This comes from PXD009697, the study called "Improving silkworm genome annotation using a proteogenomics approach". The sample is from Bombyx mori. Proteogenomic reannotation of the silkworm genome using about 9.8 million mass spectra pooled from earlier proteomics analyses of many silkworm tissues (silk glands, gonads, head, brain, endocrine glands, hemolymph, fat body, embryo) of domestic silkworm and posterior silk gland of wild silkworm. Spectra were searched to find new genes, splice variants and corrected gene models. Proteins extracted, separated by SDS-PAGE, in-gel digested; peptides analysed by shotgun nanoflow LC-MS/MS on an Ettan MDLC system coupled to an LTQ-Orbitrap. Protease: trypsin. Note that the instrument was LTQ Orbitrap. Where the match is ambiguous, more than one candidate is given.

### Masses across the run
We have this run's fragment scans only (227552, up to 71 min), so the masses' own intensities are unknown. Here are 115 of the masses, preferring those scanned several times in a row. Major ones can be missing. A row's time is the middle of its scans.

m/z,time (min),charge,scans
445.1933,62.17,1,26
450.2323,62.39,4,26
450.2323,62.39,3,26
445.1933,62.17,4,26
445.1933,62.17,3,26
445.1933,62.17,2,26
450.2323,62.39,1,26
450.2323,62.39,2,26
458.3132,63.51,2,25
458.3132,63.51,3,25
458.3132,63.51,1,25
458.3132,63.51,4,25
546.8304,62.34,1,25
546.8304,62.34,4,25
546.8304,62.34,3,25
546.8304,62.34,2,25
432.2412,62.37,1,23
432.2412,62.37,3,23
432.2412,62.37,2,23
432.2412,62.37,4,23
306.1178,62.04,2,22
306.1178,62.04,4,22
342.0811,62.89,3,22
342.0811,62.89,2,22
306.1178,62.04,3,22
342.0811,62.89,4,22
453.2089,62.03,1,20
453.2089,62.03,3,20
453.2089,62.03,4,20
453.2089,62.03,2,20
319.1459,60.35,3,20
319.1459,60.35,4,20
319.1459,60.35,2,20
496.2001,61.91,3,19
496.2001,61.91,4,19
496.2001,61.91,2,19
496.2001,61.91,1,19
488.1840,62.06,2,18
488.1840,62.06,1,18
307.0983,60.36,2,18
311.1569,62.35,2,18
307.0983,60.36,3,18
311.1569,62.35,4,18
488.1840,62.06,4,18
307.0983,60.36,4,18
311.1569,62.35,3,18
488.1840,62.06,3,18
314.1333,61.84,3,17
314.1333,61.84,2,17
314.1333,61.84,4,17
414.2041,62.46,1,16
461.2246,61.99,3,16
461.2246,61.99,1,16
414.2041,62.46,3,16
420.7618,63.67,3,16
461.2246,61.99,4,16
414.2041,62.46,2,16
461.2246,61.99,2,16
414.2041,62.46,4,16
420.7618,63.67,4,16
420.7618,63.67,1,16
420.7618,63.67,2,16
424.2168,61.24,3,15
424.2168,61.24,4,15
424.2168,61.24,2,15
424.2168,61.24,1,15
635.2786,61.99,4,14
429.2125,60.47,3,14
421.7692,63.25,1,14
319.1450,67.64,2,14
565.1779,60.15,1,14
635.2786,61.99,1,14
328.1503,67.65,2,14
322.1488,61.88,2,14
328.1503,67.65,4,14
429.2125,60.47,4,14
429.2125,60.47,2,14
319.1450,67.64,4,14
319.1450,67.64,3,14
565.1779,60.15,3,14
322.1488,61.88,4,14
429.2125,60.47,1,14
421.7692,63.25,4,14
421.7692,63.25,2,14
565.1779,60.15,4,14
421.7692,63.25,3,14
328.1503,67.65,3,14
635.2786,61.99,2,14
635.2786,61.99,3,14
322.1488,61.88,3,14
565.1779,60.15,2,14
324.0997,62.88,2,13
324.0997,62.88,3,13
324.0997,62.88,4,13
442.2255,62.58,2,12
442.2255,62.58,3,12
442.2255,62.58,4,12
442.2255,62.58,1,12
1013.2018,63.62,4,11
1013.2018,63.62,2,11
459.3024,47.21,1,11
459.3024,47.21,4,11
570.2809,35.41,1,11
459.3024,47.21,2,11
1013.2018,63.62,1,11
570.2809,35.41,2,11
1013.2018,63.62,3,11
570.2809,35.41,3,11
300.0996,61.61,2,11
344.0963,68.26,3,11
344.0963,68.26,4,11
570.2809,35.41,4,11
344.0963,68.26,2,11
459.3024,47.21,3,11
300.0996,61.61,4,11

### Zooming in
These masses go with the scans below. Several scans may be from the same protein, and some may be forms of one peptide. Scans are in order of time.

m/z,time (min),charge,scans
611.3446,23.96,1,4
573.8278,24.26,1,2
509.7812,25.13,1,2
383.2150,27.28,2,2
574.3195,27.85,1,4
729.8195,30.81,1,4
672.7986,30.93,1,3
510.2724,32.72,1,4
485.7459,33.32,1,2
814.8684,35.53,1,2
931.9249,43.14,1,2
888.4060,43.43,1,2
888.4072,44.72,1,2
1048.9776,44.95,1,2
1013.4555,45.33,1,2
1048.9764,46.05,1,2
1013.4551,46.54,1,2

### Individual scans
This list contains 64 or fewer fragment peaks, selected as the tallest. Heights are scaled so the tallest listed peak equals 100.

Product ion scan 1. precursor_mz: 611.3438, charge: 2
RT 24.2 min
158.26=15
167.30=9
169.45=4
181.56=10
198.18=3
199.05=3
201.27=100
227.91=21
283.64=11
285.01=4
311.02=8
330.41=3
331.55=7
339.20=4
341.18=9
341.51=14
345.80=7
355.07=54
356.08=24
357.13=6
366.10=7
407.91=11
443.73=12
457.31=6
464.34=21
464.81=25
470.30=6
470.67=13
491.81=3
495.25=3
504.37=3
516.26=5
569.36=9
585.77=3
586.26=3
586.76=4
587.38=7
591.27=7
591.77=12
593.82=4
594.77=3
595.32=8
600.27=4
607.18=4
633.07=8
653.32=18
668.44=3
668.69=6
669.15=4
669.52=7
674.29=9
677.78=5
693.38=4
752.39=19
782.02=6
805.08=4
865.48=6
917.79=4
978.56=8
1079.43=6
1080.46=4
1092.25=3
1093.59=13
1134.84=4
Plausible peptides:
* KDLIVGTSFNK: high, 90%
From: Salivary secreted peptide (100500745, C1PIJ1)
Interpreted peaks:
b3-H2O	339.20
b4	470.30
y4	495.25
b5	569.36
y6	653.32
y7	752.39
y8	865.48
y9	978.56
y10	1093.59

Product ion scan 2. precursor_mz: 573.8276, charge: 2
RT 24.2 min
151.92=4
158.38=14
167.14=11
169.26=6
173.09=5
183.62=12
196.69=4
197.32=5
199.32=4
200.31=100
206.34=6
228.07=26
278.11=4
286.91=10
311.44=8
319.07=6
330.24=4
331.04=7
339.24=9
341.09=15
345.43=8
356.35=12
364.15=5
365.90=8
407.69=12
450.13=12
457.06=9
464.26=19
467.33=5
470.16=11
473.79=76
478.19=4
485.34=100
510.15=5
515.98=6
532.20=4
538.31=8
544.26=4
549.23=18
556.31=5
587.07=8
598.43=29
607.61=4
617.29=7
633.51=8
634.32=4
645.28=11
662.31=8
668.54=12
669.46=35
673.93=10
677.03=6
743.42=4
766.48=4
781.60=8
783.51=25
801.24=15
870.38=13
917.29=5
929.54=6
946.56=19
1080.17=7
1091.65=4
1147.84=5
Plausible peptides:
* AEYNAIPLKK: very high, 99%
From: Salivary secreted peptide (100500745, C1PIJ1)
Interpreted peaks:
a2	173.09
int. YN	278.11
int. PLK	339.24
b3	364.15
y4-H2O	467.33
y8^2+	473.79
b4	478.19
y4	485.34
b5-NH3	532.20
y9^2+	538.31
b5	549.23
y5	598.43
a6	634.32
b6-NH3	645.28
b6	662.31
y6	669.46
y7-NH3	766.48
y7	783.51
y8-NH3	929.54
y8	946.56

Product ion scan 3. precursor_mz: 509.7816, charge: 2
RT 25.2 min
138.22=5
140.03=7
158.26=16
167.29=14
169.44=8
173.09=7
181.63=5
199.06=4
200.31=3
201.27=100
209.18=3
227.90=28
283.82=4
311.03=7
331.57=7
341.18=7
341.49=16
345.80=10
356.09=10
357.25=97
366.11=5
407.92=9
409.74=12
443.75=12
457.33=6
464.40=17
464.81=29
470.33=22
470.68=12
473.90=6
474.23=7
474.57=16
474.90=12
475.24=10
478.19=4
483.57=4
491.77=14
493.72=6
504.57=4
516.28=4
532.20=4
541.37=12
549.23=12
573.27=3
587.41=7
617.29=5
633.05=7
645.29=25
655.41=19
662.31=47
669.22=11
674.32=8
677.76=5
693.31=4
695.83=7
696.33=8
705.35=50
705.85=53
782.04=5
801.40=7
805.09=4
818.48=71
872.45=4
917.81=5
Against scan 2, the neutral mass is about 128.09 Da lighter. The peaks in common include scan 2's b4, b5 and b6. Shifted by that mass: that scan's y4 to 357.25 (y3 here), y5 to 470.33 (y4 here), y6 to 541.37 (y5 here), y7 to 655.41 (y6 here), y8 to 818.48 (y7 here).
Plausible peptides:
* AEYNAIPLK: very high, 99%
From: Salivary secreted peptide (100500745, C1PIJ1)
Interpreted peaks:
a2	173.09
y3	357.25
y7^2+	409.74
y4	470.33
b4	478.19
b5-NH3	532.20
y5	541.37
b5	549.23
b6-NH3	645.29
y6	655.41
b6	662.31
y7	818.48
b8	872.45

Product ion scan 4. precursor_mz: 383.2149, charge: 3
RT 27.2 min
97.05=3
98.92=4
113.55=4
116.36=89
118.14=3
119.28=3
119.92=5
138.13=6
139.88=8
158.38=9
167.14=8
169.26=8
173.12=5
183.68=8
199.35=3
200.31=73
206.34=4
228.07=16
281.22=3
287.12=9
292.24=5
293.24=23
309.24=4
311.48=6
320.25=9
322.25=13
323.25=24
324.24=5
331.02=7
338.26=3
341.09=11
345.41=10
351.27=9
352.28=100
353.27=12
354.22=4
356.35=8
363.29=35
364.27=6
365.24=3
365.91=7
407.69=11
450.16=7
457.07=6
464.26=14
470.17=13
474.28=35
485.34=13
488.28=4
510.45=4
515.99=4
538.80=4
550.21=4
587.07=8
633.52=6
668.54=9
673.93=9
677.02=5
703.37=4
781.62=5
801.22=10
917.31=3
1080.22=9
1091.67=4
Plausible peptides: no peptide assigned

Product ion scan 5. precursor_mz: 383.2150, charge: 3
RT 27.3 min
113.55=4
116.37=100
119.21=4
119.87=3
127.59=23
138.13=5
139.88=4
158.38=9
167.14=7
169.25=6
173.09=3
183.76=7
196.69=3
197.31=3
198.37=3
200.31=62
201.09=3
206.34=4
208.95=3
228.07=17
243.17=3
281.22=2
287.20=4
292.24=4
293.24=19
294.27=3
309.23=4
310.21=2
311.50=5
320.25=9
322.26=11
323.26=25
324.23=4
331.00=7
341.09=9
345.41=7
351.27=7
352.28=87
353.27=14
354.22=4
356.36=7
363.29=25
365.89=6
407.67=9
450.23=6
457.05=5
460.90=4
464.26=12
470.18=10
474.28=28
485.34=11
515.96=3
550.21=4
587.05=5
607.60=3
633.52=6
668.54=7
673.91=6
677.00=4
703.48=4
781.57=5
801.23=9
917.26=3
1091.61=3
Plausible peptides: no reliable match

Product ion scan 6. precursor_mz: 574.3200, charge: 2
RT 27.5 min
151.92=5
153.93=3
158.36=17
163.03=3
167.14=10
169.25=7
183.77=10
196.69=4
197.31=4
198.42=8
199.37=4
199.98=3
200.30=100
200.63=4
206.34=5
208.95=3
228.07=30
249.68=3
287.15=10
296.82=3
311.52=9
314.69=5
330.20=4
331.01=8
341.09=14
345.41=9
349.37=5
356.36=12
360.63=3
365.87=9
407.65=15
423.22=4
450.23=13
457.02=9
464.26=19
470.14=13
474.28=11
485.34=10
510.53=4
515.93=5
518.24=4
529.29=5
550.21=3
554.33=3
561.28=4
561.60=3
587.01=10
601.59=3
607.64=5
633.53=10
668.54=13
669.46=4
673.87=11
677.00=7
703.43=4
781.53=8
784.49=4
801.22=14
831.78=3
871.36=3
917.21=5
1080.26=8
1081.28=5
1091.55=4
Against scan 2, this peptide measures about 0.98 Da heavier. Recurring here: scan 2's y4 and y6. Shifted by that mass, divided by the ion's charge: that scan's b5 to 550.21, y7 to 784.49, y8^2+ to 474.28.
Plausible peptides:
* AEYN(deam)AIPLKK: moderate, 65%
From: Salivary secreted peptide (100500745, C1PIJ1), if the peptide is right
Interpreted peaks:
y8^2+	474.28
y4	485.34
b5	550.21
y6	669.46
y7	784.49

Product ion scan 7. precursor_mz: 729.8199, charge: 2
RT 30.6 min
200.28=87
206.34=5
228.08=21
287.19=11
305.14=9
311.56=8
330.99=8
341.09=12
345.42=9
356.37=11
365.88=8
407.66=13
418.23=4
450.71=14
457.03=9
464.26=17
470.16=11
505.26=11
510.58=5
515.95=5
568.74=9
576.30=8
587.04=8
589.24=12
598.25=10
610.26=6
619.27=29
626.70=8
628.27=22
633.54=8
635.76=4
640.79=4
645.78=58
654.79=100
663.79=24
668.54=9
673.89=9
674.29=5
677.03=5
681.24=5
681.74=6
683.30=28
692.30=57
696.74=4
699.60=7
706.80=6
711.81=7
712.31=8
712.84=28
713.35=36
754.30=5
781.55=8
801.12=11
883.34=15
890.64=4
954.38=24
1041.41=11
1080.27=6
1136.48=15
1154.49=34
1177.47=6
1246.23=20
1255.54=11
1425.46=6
Plausible peptides:
* DLDHSDAEASITAGG: very high, 99%
From: Salivary secreted peptide (100500745, C1PIJ1)
Interpreted peaks:
y4	305.14
y5	418.23
y6	505.26
b11-H2O^2+	568.74
y7	576.30
b12-H2O^2+	619.27
b12^2+	628.27
b13-H2O^2+	654.79
b13^2+	663.79
b14-H2O^2+	683.30
b14^2+	692.30
b7	754.30
b8	883.34
b9	954.38
b10	1041.41
b11-H2O	1136.48
b11	1154.49
b12	1255.54

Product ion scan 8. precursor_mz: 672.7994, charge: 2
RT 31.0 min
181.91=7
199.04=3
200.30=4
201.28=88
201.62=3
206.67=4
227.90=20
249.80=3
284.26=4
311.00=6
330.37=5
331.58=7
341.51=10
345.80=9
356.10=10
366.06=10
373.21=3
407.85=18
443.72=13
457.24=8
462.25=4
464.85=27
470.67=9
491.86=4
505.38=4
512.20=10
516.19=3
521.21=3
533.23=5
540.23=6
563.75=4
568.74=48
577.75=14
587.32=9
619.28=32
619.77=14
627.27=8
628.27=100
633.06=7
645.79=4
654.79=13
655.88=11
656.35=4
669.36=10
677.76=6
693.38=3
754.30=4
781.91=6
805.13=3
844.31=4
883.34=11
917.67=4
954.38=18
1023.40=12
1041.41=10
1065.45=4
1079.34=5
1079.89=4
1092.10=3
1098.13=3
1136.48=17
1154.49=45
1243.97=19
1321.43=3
Compared with scan 7, the neutral mass is about 114.04 Da lighter. Recurring here: that scan's b7, b8, b9, b10, b11 and b12^2+. Moved by the same mass: that scan's y7 to 462.25 (y5 here).
Plausible peptides:
* DLDHSDAEASITA: very high, 99%
From: Salivary secreted peptide (100500745, C1PIJ1)
Interpreted peaks:
y4-H2O	373.21
y5	462.25
b10-H2O^2+	512.20
b10^2+	521.21
b11-H2O^2+	568.74
b11^2+	577.75
b12^2+	628.27
b7	754.30
b8	883.34
b9	954.38
b10-H2O	1023.40
b10	1041.41
b11-H2O	1136.48
b11	1154.49

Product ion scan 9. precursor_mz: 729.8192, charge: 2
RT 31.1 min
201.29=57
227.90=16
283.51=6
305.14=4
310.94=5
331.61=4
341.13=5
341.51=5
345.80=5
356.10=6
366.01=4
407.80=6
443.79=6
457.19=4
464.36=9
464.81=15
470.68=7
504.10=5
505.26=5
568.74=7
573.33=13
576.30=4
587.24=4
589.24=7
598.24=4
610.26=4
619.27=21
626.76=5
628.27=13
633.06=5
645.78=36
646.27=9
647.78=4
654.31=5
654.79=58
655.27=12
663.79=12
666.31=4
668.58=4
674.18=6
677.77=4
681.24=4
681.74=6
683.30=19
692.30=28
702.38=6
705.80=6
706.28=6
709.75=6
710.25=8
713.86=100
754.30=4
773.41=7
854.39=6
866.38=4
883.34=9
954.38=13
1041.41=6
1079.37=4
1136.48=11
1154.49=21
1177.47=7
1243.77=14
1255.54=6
Same precursor as scan 7 and at about the same time. Recurring here: scan 7's b11, b12, b12^2+, b13^2+, b14^2+, y4, y6 and y7.
Plausible peptides:
* DLDHSDAEASITAGG: very high, 99%
From: Salivary secreted peptide (100500745, C1PIJ1)
Interpreted peaks:
y4	305.14
y6	505.26
b11-H2O^2+	568.74
y7	576.30
b12-H2O^2+	619.27
b12^2+	628.27
b13-H2O^2+	654.79
b13^2+	663.79
b14-H2O^2+	683.30
b14^2+	692.30
b7	754.30
b8	883.34
b9	954.38
b10	1041.41
b11-H2O	1136.48
b11	1154.49
b12	1255.54

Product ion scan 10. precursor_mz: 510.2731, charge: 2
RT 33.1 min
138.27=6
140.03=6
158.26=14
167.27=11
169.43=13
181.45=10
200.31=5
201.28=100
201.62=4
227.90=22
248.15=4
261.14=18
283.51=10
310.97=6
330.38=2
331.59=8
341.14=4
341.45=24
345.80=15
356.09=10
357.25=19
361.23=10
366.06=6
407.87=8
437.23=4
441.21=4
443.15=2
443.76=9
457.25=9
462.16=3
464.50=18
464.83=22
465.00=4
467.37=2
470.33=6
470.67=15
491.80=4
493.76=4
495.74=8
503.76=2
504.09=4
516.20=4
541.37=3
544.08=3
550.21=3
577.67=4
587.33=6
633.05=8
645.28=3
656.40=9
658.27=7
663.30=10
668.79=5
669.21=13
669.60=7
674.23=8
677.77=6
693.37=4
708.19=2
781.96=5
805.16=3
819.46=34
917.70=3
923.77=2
Against scan 3, the neutral mass is about 0.98 Da heavier. The peaks in common include that scan's y3, y4 and y5. Moved by the same mass: scan 3's b5 to 550.21, b6 to 663.30, y6 to 656.40, y7 to 819.46.
Plausible peptides:
* AEYN(deam)AIPLK: high, 85%
From: Salivary secreted peptide (100500745, C1PIJ1)
Interpreted peaks:
y3	357.25
y4	470.33
y5	541.37
b5	550.21
b6-H2O	645.28
y6	656.40
b6	663.30
y7	819.46

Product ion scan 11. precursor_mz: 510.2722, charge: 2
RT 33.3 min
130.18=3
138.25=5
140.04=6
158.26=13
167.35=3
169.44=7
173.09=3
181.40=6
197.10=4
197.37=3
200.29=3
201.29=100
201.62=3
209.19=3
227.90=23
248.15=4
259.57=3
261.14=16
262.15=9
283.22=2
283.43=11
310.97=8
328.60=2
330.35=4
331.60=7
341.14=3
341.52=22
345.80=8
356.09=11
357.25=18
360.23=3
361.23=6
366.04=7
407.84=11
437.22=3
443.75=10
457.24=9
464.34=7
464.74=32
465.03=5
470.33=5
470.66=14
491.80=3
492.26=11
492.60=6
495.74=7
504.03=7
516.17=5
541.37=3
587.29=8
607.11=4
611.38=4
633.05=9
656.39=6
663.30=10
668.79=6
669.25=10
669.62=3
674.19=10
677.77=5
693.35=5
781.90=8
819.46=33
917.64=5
Same precursor as scan 10 and at about the same time. The peaks in common include scan 10's b6, y3, y4, y5, y6 and y7.
Plausible peptides:
* AEYN(deam)AIPLK: moderate, 80%
From: Salivary secreted peptide (100500745, C1PIJ1), if the peptide is right
Interpreted peaks:
a2	173.09
y3	357.25
y4	470.33
y5	541.37
y6	656.39
b6	663.30
y7	819.46

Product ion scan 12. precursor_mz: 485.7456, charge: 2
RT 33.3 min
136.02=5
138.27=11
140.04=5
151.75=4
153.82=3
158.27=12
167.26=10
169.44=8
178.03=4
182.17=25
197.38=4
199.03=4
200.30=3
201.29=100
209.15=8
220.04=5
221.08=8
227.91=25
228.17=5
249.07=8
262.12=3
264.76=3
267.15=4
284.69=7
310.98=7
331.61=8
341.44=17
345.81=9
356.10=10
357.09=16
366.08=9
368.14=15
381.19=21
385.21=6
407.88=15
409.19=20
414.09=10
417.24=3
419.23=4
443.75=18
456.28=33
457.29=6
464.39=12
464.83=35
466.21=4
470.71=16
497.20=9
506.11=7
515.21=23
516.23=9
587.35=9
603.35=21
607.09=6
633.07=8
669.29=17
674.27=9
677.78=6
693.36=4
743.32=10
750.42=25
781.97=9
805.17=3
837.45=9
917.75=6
Plausible peptides:
* VKEVFFSD: very high, 98%
From: Salivary secreted peptide (100500745, C1PIJ1)
Interpreted peaks:
y2	221.08
b2	228.17
y3	368.14
b7^2+	419.23
b4	456.28
y4-H2O	497.20
y4	515.21
b5	603.35
y6	743.32
b6	750.42
b7	837.45

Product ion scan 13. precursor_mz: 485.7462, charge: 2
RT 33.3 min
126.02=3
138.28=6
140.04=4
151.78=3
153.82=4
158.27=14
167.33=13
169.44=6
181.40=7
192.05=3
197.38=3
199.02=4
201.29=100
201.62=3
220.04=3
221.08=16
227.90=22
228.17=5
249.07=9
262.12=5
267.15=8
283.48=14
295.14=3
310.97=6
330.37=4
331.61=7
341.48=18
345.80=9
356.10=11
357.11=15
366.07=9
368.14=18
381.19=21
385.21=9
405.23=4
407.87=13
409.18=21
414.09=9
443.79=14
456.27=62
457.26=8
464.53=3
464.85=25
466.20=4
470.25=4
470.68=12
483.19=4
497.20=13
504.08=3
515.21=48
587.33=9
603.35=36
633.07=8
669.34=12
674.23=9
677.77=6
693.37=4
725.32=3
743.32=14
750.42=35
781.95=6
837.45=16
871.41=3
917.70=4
The same precursor as scan 12 and at about the same time. Shared peaks include that scan's b2, b5, b6, b7, y2, y3, y4 and y6.
Plausible peptides:
* VKEVFFSD: very high, 99%
From: Salivary secreted peptide (100500745, C1PIJ1)
Interpreted peaks:
y2	221.08
b2	228.17
y3	368.14
y4-H2O	497.20
y4	515.21
b5	603.35
y6-H2O	725.32
y6	743.32
b6	750.42
b7	837.45
y7	871.41

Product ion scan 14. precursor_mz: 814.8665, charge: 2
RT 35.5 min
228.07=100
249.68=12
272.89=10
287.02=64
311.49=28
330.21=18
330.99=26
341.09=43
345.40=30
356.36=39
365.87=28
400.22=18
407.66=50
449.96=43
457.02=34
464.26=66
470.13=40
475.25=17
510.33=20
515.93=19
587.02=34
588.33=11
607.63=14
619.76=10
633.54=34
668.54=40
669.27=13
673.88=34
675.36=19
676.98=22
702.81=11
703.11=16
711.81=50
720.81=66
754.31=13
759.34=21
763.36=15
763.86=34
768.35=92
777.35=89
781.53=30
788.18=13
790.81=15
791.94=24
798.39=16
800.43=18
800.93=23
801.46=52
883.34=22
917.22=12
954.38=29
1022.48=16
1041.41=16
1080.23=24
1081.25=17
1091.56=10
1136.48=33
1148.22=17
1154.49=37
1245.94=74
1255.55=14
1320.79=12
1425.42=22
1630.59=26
Against scan 7, the neutral mass is about 170.09 Da heavier. Recurring here: that scan's b7, b8, b9, b10, b11 and b12. Shifted by that mass, divided by the ion's charge: scan 7's b14^2+ to 777.35 (b16^2+ here), y4 to 475.25 (y6 here), y5 to 588.33 (y7 here), y6 to 675.36 (y8 here).
Plausible peptides:
* DLDHSDAEASITAGGIG: very high, 99%
From: Salivary secreted peptide (100500745, C1PIJ1)
Interpreted peaks:
y6	475.25
y7	588.33
y8	675.36
b15-H2O^2+	711.81
b15^2+	720.81
b7	754.31
b16-H2O^2+	768.35
b16^2+	777.35
b8	883.34
b9	954.38
b10	1041.41
b11-H2O	1136.48
b11	1154.49
b12	1255.55

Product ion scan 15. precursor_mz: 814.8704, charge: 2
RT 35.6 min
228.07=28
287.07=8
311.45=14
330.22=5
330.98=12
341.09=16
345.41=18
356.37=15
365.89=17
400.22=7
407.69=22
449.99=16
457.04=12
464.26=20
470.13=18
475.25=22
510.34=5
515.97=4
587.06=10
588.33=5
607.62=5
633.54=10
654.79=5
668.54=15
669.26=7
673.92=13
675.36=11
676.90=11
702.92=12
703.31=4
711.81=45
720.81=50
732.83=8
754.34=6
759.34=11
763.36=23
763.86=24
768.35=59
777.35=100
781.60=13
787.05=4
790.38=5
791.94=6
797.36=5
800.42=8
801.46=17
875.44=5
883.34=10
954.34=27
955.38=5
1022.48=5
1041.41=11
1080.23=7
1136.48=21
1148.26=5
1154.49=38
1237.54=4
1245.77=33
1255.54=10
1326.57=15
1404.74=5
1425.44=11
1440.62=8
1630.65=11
Same precursor as scan 14 and at about the same time. The peaks in common include that scan's b10, b11, b12, b15^2+, b16^2+, y6, y7 and y8.
Plausible peptides:
* DLDHSDAEASITAGGIG: very high, 99%
From: Salivary secreted peptide (100500745, C1PIJ1)
Interpreted peaks:
y6	475.25
y7	588.33
b13-H2O^2+	654.79
y8	675.36
b15-H2O^2+	711.81
b15^2+	720.81
b16-H2O^2+	768.35
b16^2+	777.35
y10	875.44
b8	883.34
b10	1041.41
b11-H2O	1136.48
b11	1154.49
b12-H2O	1237.54
b12	1255.54
b13	1326.57
b15	1440.62

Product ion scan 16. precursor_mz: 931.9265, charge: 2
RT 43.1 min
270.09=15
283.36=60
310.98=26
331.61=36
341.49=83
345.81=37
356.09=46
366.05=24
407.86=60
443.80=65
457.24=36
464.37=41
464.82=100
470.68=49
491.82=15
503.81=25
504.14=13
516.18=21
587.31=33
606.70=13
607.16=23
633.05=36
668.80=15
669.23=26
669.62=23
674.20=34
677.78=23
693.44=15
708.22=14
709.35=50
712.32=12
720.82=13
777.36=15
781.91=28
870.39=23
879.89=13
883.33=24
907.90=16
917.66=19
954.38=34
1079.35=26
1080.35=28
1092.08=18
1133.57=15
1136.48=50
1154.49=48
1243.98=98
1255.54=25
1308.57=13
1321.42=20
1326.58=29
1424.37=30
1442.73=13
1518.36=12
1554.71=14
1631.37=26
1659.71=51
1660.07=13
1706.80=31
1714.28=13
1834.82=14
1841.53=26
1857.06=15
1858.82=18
Relative to scan 15, the neutral mass is about 234.11 Da heavier. Shared peaks include that scan's b8, b11, b12, b13, b15^2+ and b16^2+. Shifted by that mass: scan 15's y6 to 709.35 (y8 here).
Plausible peptides:
* DLDHSDAEASITAGGIGFS: high, 90%
From: Salivary secreted peptide (100500745, C1PIJ1)
Interpreted peaks:
y8	709.35
b15^2+	720.82
b16^2+	777.36
b18-H2O^2+	870.39
b8	883.33
b9	954.38
b11-H2O	1136.48
b11	1154.49
b12	1255.54
b13-H2O	1308.57
b13	1326.58

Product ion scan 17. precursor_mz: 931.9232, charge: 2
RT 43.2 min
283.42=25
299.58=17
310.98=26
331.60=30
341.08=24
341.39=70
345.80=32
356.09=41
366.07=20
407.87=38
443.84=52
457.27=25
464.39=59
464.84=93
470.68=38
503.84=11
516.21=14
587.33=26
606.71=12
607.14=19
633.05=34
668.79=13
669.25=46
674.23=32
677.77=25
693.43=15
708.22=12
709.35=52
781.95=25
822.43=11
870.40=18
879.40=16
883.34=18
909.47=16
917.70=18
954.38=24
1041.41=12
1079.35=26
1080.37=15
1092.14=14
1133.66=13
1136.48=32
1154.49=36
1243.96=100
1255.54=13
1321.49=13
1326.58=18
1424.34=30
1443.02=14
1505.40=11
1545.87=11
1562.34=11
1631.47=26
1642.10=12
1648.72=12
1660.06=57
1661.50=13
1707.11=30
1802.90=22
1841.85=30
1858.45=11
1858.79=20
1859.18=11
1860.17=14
Same precursor as scan 16 and at about the same time. The peaks in common include that scan's b8, b9, b11, b12, b13 and y8.
Plausible peptides:
* DLDHSDAEASITAGGIGFS: high, 90%
From: Salivary secreted peptide (100500745, C1PIJ1)
Interpreted peaks:
y8	709.35
y9	822.43
b18-H2O^2+	870.40
b18^2+	879.40
b8	883.34
y10	909.47
b9	954.38
b10	1041.41
b11-H2O	1136.48
b11	1154.49
b12	1255.54
b13	1326.58

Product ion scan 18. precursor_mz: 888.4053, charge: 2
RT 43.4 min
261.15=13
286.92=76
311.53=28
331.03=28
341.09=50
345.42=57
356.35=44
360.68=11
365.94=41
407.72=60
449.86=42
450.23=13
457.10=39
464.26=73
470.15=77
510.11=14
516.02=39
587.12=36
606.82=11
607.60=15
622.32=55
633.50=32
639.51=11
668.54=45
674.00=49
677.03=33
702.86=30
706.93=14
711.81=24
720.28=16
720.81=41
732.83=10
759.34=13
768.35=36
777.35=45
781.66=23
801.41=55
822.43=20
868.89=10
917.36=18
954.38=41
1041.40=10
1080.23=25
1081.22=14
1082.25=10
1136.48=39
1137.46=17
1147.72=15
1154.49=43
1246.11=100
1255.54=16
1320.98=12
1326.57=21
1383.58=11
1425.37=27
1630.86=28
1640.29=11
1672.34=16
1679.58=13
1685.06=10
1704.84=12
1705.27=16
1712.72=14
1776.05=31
Compared with scan 17, this peptide measures about 87.04 Da lighter. Shared peaks include scan 17's b9, b10, b11, b12 and b13. Shifted by that mass: that scan's y8 to 622.32 (y7 here), y10 to 822.43 (y9 here).
Plausible peptides:
* DLDHSDAEASITAGGIGF: high, 90%
From: Salivary secreted peptide (100500745, C1PIJ1)
Interpreted peaks:
y5	450.23
y7	622.32
b15-H2O^2+	711.81
b15^2+	720.81
b16-H2O^2+	768.35
b16^2+	777.35
y9	822.43
b9	954.38
b10	1041.40
b11-H2O	1136.48
b11	1154.49
b12	1255.54
b13	1326.57

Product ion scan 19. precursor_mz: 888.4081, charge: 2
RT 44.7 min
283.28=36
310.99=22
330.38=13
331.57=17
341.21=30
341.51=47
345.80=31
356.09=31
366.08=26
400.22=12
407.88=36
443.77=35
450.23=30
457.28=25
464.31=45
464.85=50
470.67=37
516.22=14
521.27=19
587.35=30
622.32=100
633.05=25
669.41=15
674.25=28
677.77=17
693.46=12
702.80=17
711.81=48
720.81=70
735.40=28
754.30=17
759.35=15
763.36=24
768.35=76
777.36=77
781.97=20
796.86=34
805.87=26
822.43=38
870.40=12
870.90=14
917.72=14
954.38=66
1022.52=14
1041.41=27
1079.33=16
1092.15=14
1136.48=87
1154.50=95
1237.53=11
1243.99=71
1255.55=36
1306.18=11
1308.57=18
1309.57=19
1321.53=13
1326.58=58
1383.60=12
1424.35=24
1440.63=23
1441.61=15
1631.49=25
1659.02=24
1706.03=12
Same precursor as scan 18. The peaks in common include that scan's b11, b12, b13, b15^2+, b16^2+, y5, y7 and y9.
Plausible peptides:
* DLDHSDAEASITAGGIGF: very high, 99%
From: Salivary secreted peptide (100500745, C1PIJ1)
Interpreted peaks:
y5	450.23
y6	521.27
y7	622.32
b15-H2O^2+	711.81
b15^2+	720.81
y8	735.40
b7	754.30
b16-H2O^2+	768.35
b16^2+	777.36
b17-H2O^2+	796.86
b17^2+	805.87
y9	822.43
b9	954.38
y11	1022.52
b10	1041.41
b11-H2O	1136.48
b11	1154.50
b12-H2O	1237.53
b12	1255.55
b13-H2O	1308.57
b13-H2O isotope	1309.57
b13	1326.58
b14	1383.60
b15	1440.63

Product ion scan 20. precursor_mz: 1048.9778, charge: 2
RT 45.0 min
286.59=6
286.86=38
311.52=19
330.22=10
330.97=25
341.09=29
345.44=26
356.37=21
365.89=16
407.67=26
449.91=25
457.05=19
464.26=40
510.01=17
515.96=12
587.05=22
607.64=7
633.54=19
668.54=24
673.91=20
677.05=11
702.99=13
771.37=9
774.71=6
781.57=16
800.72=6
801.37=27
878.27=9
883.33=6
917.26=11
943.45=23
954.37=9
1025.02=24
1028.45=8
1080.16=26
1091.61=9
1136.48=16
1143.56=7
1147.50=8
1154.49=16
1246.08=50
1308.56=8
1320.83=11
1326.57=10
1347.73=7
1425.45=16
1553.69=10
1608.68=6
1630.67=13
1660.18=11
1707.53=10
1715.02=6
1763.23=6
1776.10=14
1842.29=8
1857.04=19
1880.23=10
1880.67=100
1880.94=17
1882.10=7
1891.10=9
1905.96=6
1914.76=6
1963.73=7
Against scan 16, the neutral mass is about 234.10 Da heavier. Shared peaks include scan 16's b8, b9, b11 and b13. Shifted by that mass: scan 16's y8 to 943.45 (y10 here).
Plausible peptides:
* DLDHSDAEASITAGGIGFSYA: high, 85%
From: Salivary secreted peptide (100500745, C1PIJ1)
Interpreted peaks:
y8	771.37
b8	883.33
y10	943.45
b9	954.37
b11-H2O	1136.48
y12	1143.56
b11	1154.49
b13-H2O	1308.56
b13	1326.57
b16	1553.69

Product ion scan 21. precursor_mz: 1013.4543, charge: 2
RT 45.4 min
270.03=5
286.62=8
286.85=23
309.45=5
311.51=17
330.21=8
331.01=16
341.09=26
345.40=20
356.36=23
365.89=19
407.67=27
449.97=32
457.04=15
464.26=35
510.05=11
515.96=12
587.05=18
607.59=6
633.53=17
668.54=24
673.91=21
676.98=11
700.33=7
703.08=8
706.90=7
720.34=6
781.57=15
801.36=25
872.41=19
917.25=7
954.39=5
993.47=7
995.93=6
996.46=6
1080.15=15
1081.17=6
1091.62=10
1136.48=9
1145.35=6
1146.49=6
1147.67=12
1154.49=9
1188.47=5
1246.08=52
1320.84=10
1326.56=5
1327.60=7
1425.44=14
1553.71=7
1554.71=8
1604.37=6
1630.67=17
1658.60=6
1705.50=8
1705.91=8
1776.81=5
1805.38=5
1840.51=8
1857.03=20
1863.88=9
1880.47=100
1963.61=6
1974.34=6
Against scan 20, this peptide measures about 71.05 Da lighter. Shared peaks include scan 20's b11, b13 and b16. Moved by the same mass: scan 20's y8 to 700.33 (y7 here), y10 to 872.41 (y9 here).
Plausible peptides:
* DLDHSDAEASITAGGIGFSY: low, 60%
From: Salivary secreted peptide (100500745, C1PIJ1), if the peptide is right
Interpreted peaks:
y7	700.33
y9	872.41
b9	954.39
b11-H2O	1136.48
b11	1154.49
b13	1326.56
b16	1553.71
b16 isotope	1554.71

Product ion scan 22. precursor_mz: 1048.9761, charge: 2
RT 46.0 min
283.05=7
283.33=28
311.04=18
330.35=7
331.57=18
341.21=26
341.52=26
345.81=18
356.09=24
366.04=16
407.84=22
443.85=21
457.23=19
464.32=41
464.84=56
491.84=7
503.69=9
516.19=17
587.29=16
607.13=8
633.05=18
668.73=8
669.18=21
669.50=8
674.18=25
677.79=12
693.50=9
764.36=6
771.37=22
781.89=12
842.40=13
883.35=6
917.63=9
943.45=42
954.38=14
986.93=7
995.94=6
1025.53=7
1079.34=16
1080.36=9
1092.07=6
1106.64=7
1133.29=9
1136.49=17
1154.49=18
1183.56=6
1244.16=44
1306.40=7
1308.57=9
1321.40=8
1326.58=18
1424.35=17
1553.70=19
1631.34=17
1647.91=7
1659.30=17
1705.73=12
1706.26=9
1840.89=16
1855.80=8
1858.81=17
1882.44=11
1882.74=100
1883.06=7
The same precursor as scan 20. The peaks in common include scan 20's b9, b11, b13, b16, y8 and y10.
Plausible peptides:
* DLDHSDAEASITAGGIGFSYA: high, 90%
From: Salivary secreted peptide (100500745, C1PIJ1)
Interpreted peaks:
y8	771.37
y9	842.40
y10	943.45
b9	954.38
b11-H2O	1136.49
b11	1154.49
b13-H2O	1308.57
b13	1326.58
b16	1553.70

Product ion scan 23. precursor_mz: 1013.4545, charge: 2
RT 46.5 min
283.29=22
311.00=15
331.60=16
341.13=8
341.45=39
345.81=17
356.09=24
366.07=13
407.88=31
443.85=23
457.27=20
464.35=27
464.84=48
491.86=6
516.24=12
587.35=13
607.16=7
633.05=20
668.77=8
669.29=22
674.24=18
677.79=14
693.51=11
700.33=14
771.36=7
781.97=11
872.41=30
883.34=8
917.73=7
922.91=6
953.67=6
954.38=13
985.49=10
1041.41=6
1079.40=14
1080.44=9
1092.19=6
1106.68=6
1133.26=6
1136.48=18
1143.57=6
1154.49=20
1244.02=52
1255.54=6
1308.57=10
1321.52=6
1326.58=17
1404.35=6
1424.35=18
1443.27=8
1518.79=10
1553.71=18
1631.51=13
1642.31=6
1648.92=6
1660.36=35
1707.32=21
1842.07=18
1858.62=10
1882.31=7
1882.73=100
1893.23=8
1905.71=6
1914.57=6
Against scan 22, the neutral mass is about 71.04 Da lighter. Recurring here: scan 22's b9, b11, b13 and b16. Shifted by that mass: that scan's y8 to 700.33 (y7 here), y9 to 771.36 (y8 here), y10 to 872.41 (y9 here).
Plausible peptides:
* DLDHSDAEASITAGGIGFSY: high, 90%
From: Salivary secreted peptide (100500745, C1PIJ1)
Interpreted peaks:
y7	700.33
y8	771.36
y9	872.41
b8	883.34
b19^2+	922.91
b9	954.38
y10	985.49
b10	1041.41
b11-H2O	1136.48
y12	1143.57
b11	1154.49
b12	1255.54
b13-H2O	1308.57
b13	1326.58
b16	1553.71

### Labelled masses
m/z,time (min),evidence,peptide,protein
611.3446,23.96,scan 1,KDLIVGTSFNK,Salivary secreted peptide (C1PIJ1)
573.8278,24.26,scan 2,AEYNAIPLKK,Salivary secreted peptide (C1PIJ1)
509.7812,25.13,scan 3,AEYNAIPLK,Salivary secreted peptide (C1PIJ1)
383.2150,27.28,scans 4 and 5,unassigned,-
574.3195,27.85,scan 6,AEYN(deam)AIPLKK (uncertain),"Salivary secreted peptide (C1PIJ1), if the peptide is right"
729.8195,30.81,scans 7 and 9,DLDHSDAEASITAGG,Salivary secreted peptide (C1PIJ1)
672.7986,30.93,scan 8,DLDHSDAEASITA,Salivary secreted peptide (C1PIJ1)
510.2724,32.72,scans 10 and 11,AEYN(deam)AIPLK,Salivary secreted peptide (C1PIJ1)
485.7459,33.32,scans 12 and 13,VKEVFFSD,Salivary secreted peptide (C1PIJ1)
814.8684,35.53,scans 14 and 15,DLDHSDAEASITAGGIG,Salivary secreted peptide (C1PIJ1)
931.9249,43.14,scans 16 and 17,DLDHSDAEASITAGGIGFS,Salivary secreted peptide (C1PIJ1)
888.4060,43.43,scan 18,DLDHSDAEASITAGGIGF,Salivary secreted peptide (C1PIJ1)
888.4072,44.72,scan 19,DLDHSDAEASITAGGIGF,Salivary secreted peptide (C1PIJ1)
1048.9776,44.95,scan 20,DLDHSDAEASITAGGIGFSYA,Salivary secreted peptide (C1PIJ1)
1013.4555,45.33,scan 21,DLDHSDAEASITAGGIGFSY (uncertain),"Salivary secreted peptide (C1PIJ1), if the peptide is right"
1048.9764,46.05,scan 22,DLDHSDAEASITAGGIGFSYA,Salivary secreted peptide (C1PIJ1)
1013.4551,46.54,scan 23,DLDHSDAEASITAGGIGFSY,Salivary secreted peptide (C1PIJ1)

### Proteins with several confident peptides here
- Scans 1, 2, 3, 7, 8, 9, 10, 12, 13, 14, 15, 16, 17, 18, 19, 20, 22 and 23: 11 peptides of Salivary secreted peptide (100500745, C1PIJ1). These scans cover residues 21-31, 39-48, 50-57 and 70-90 of its 110 residues. Scans 6, 11 and 21 may belong here too.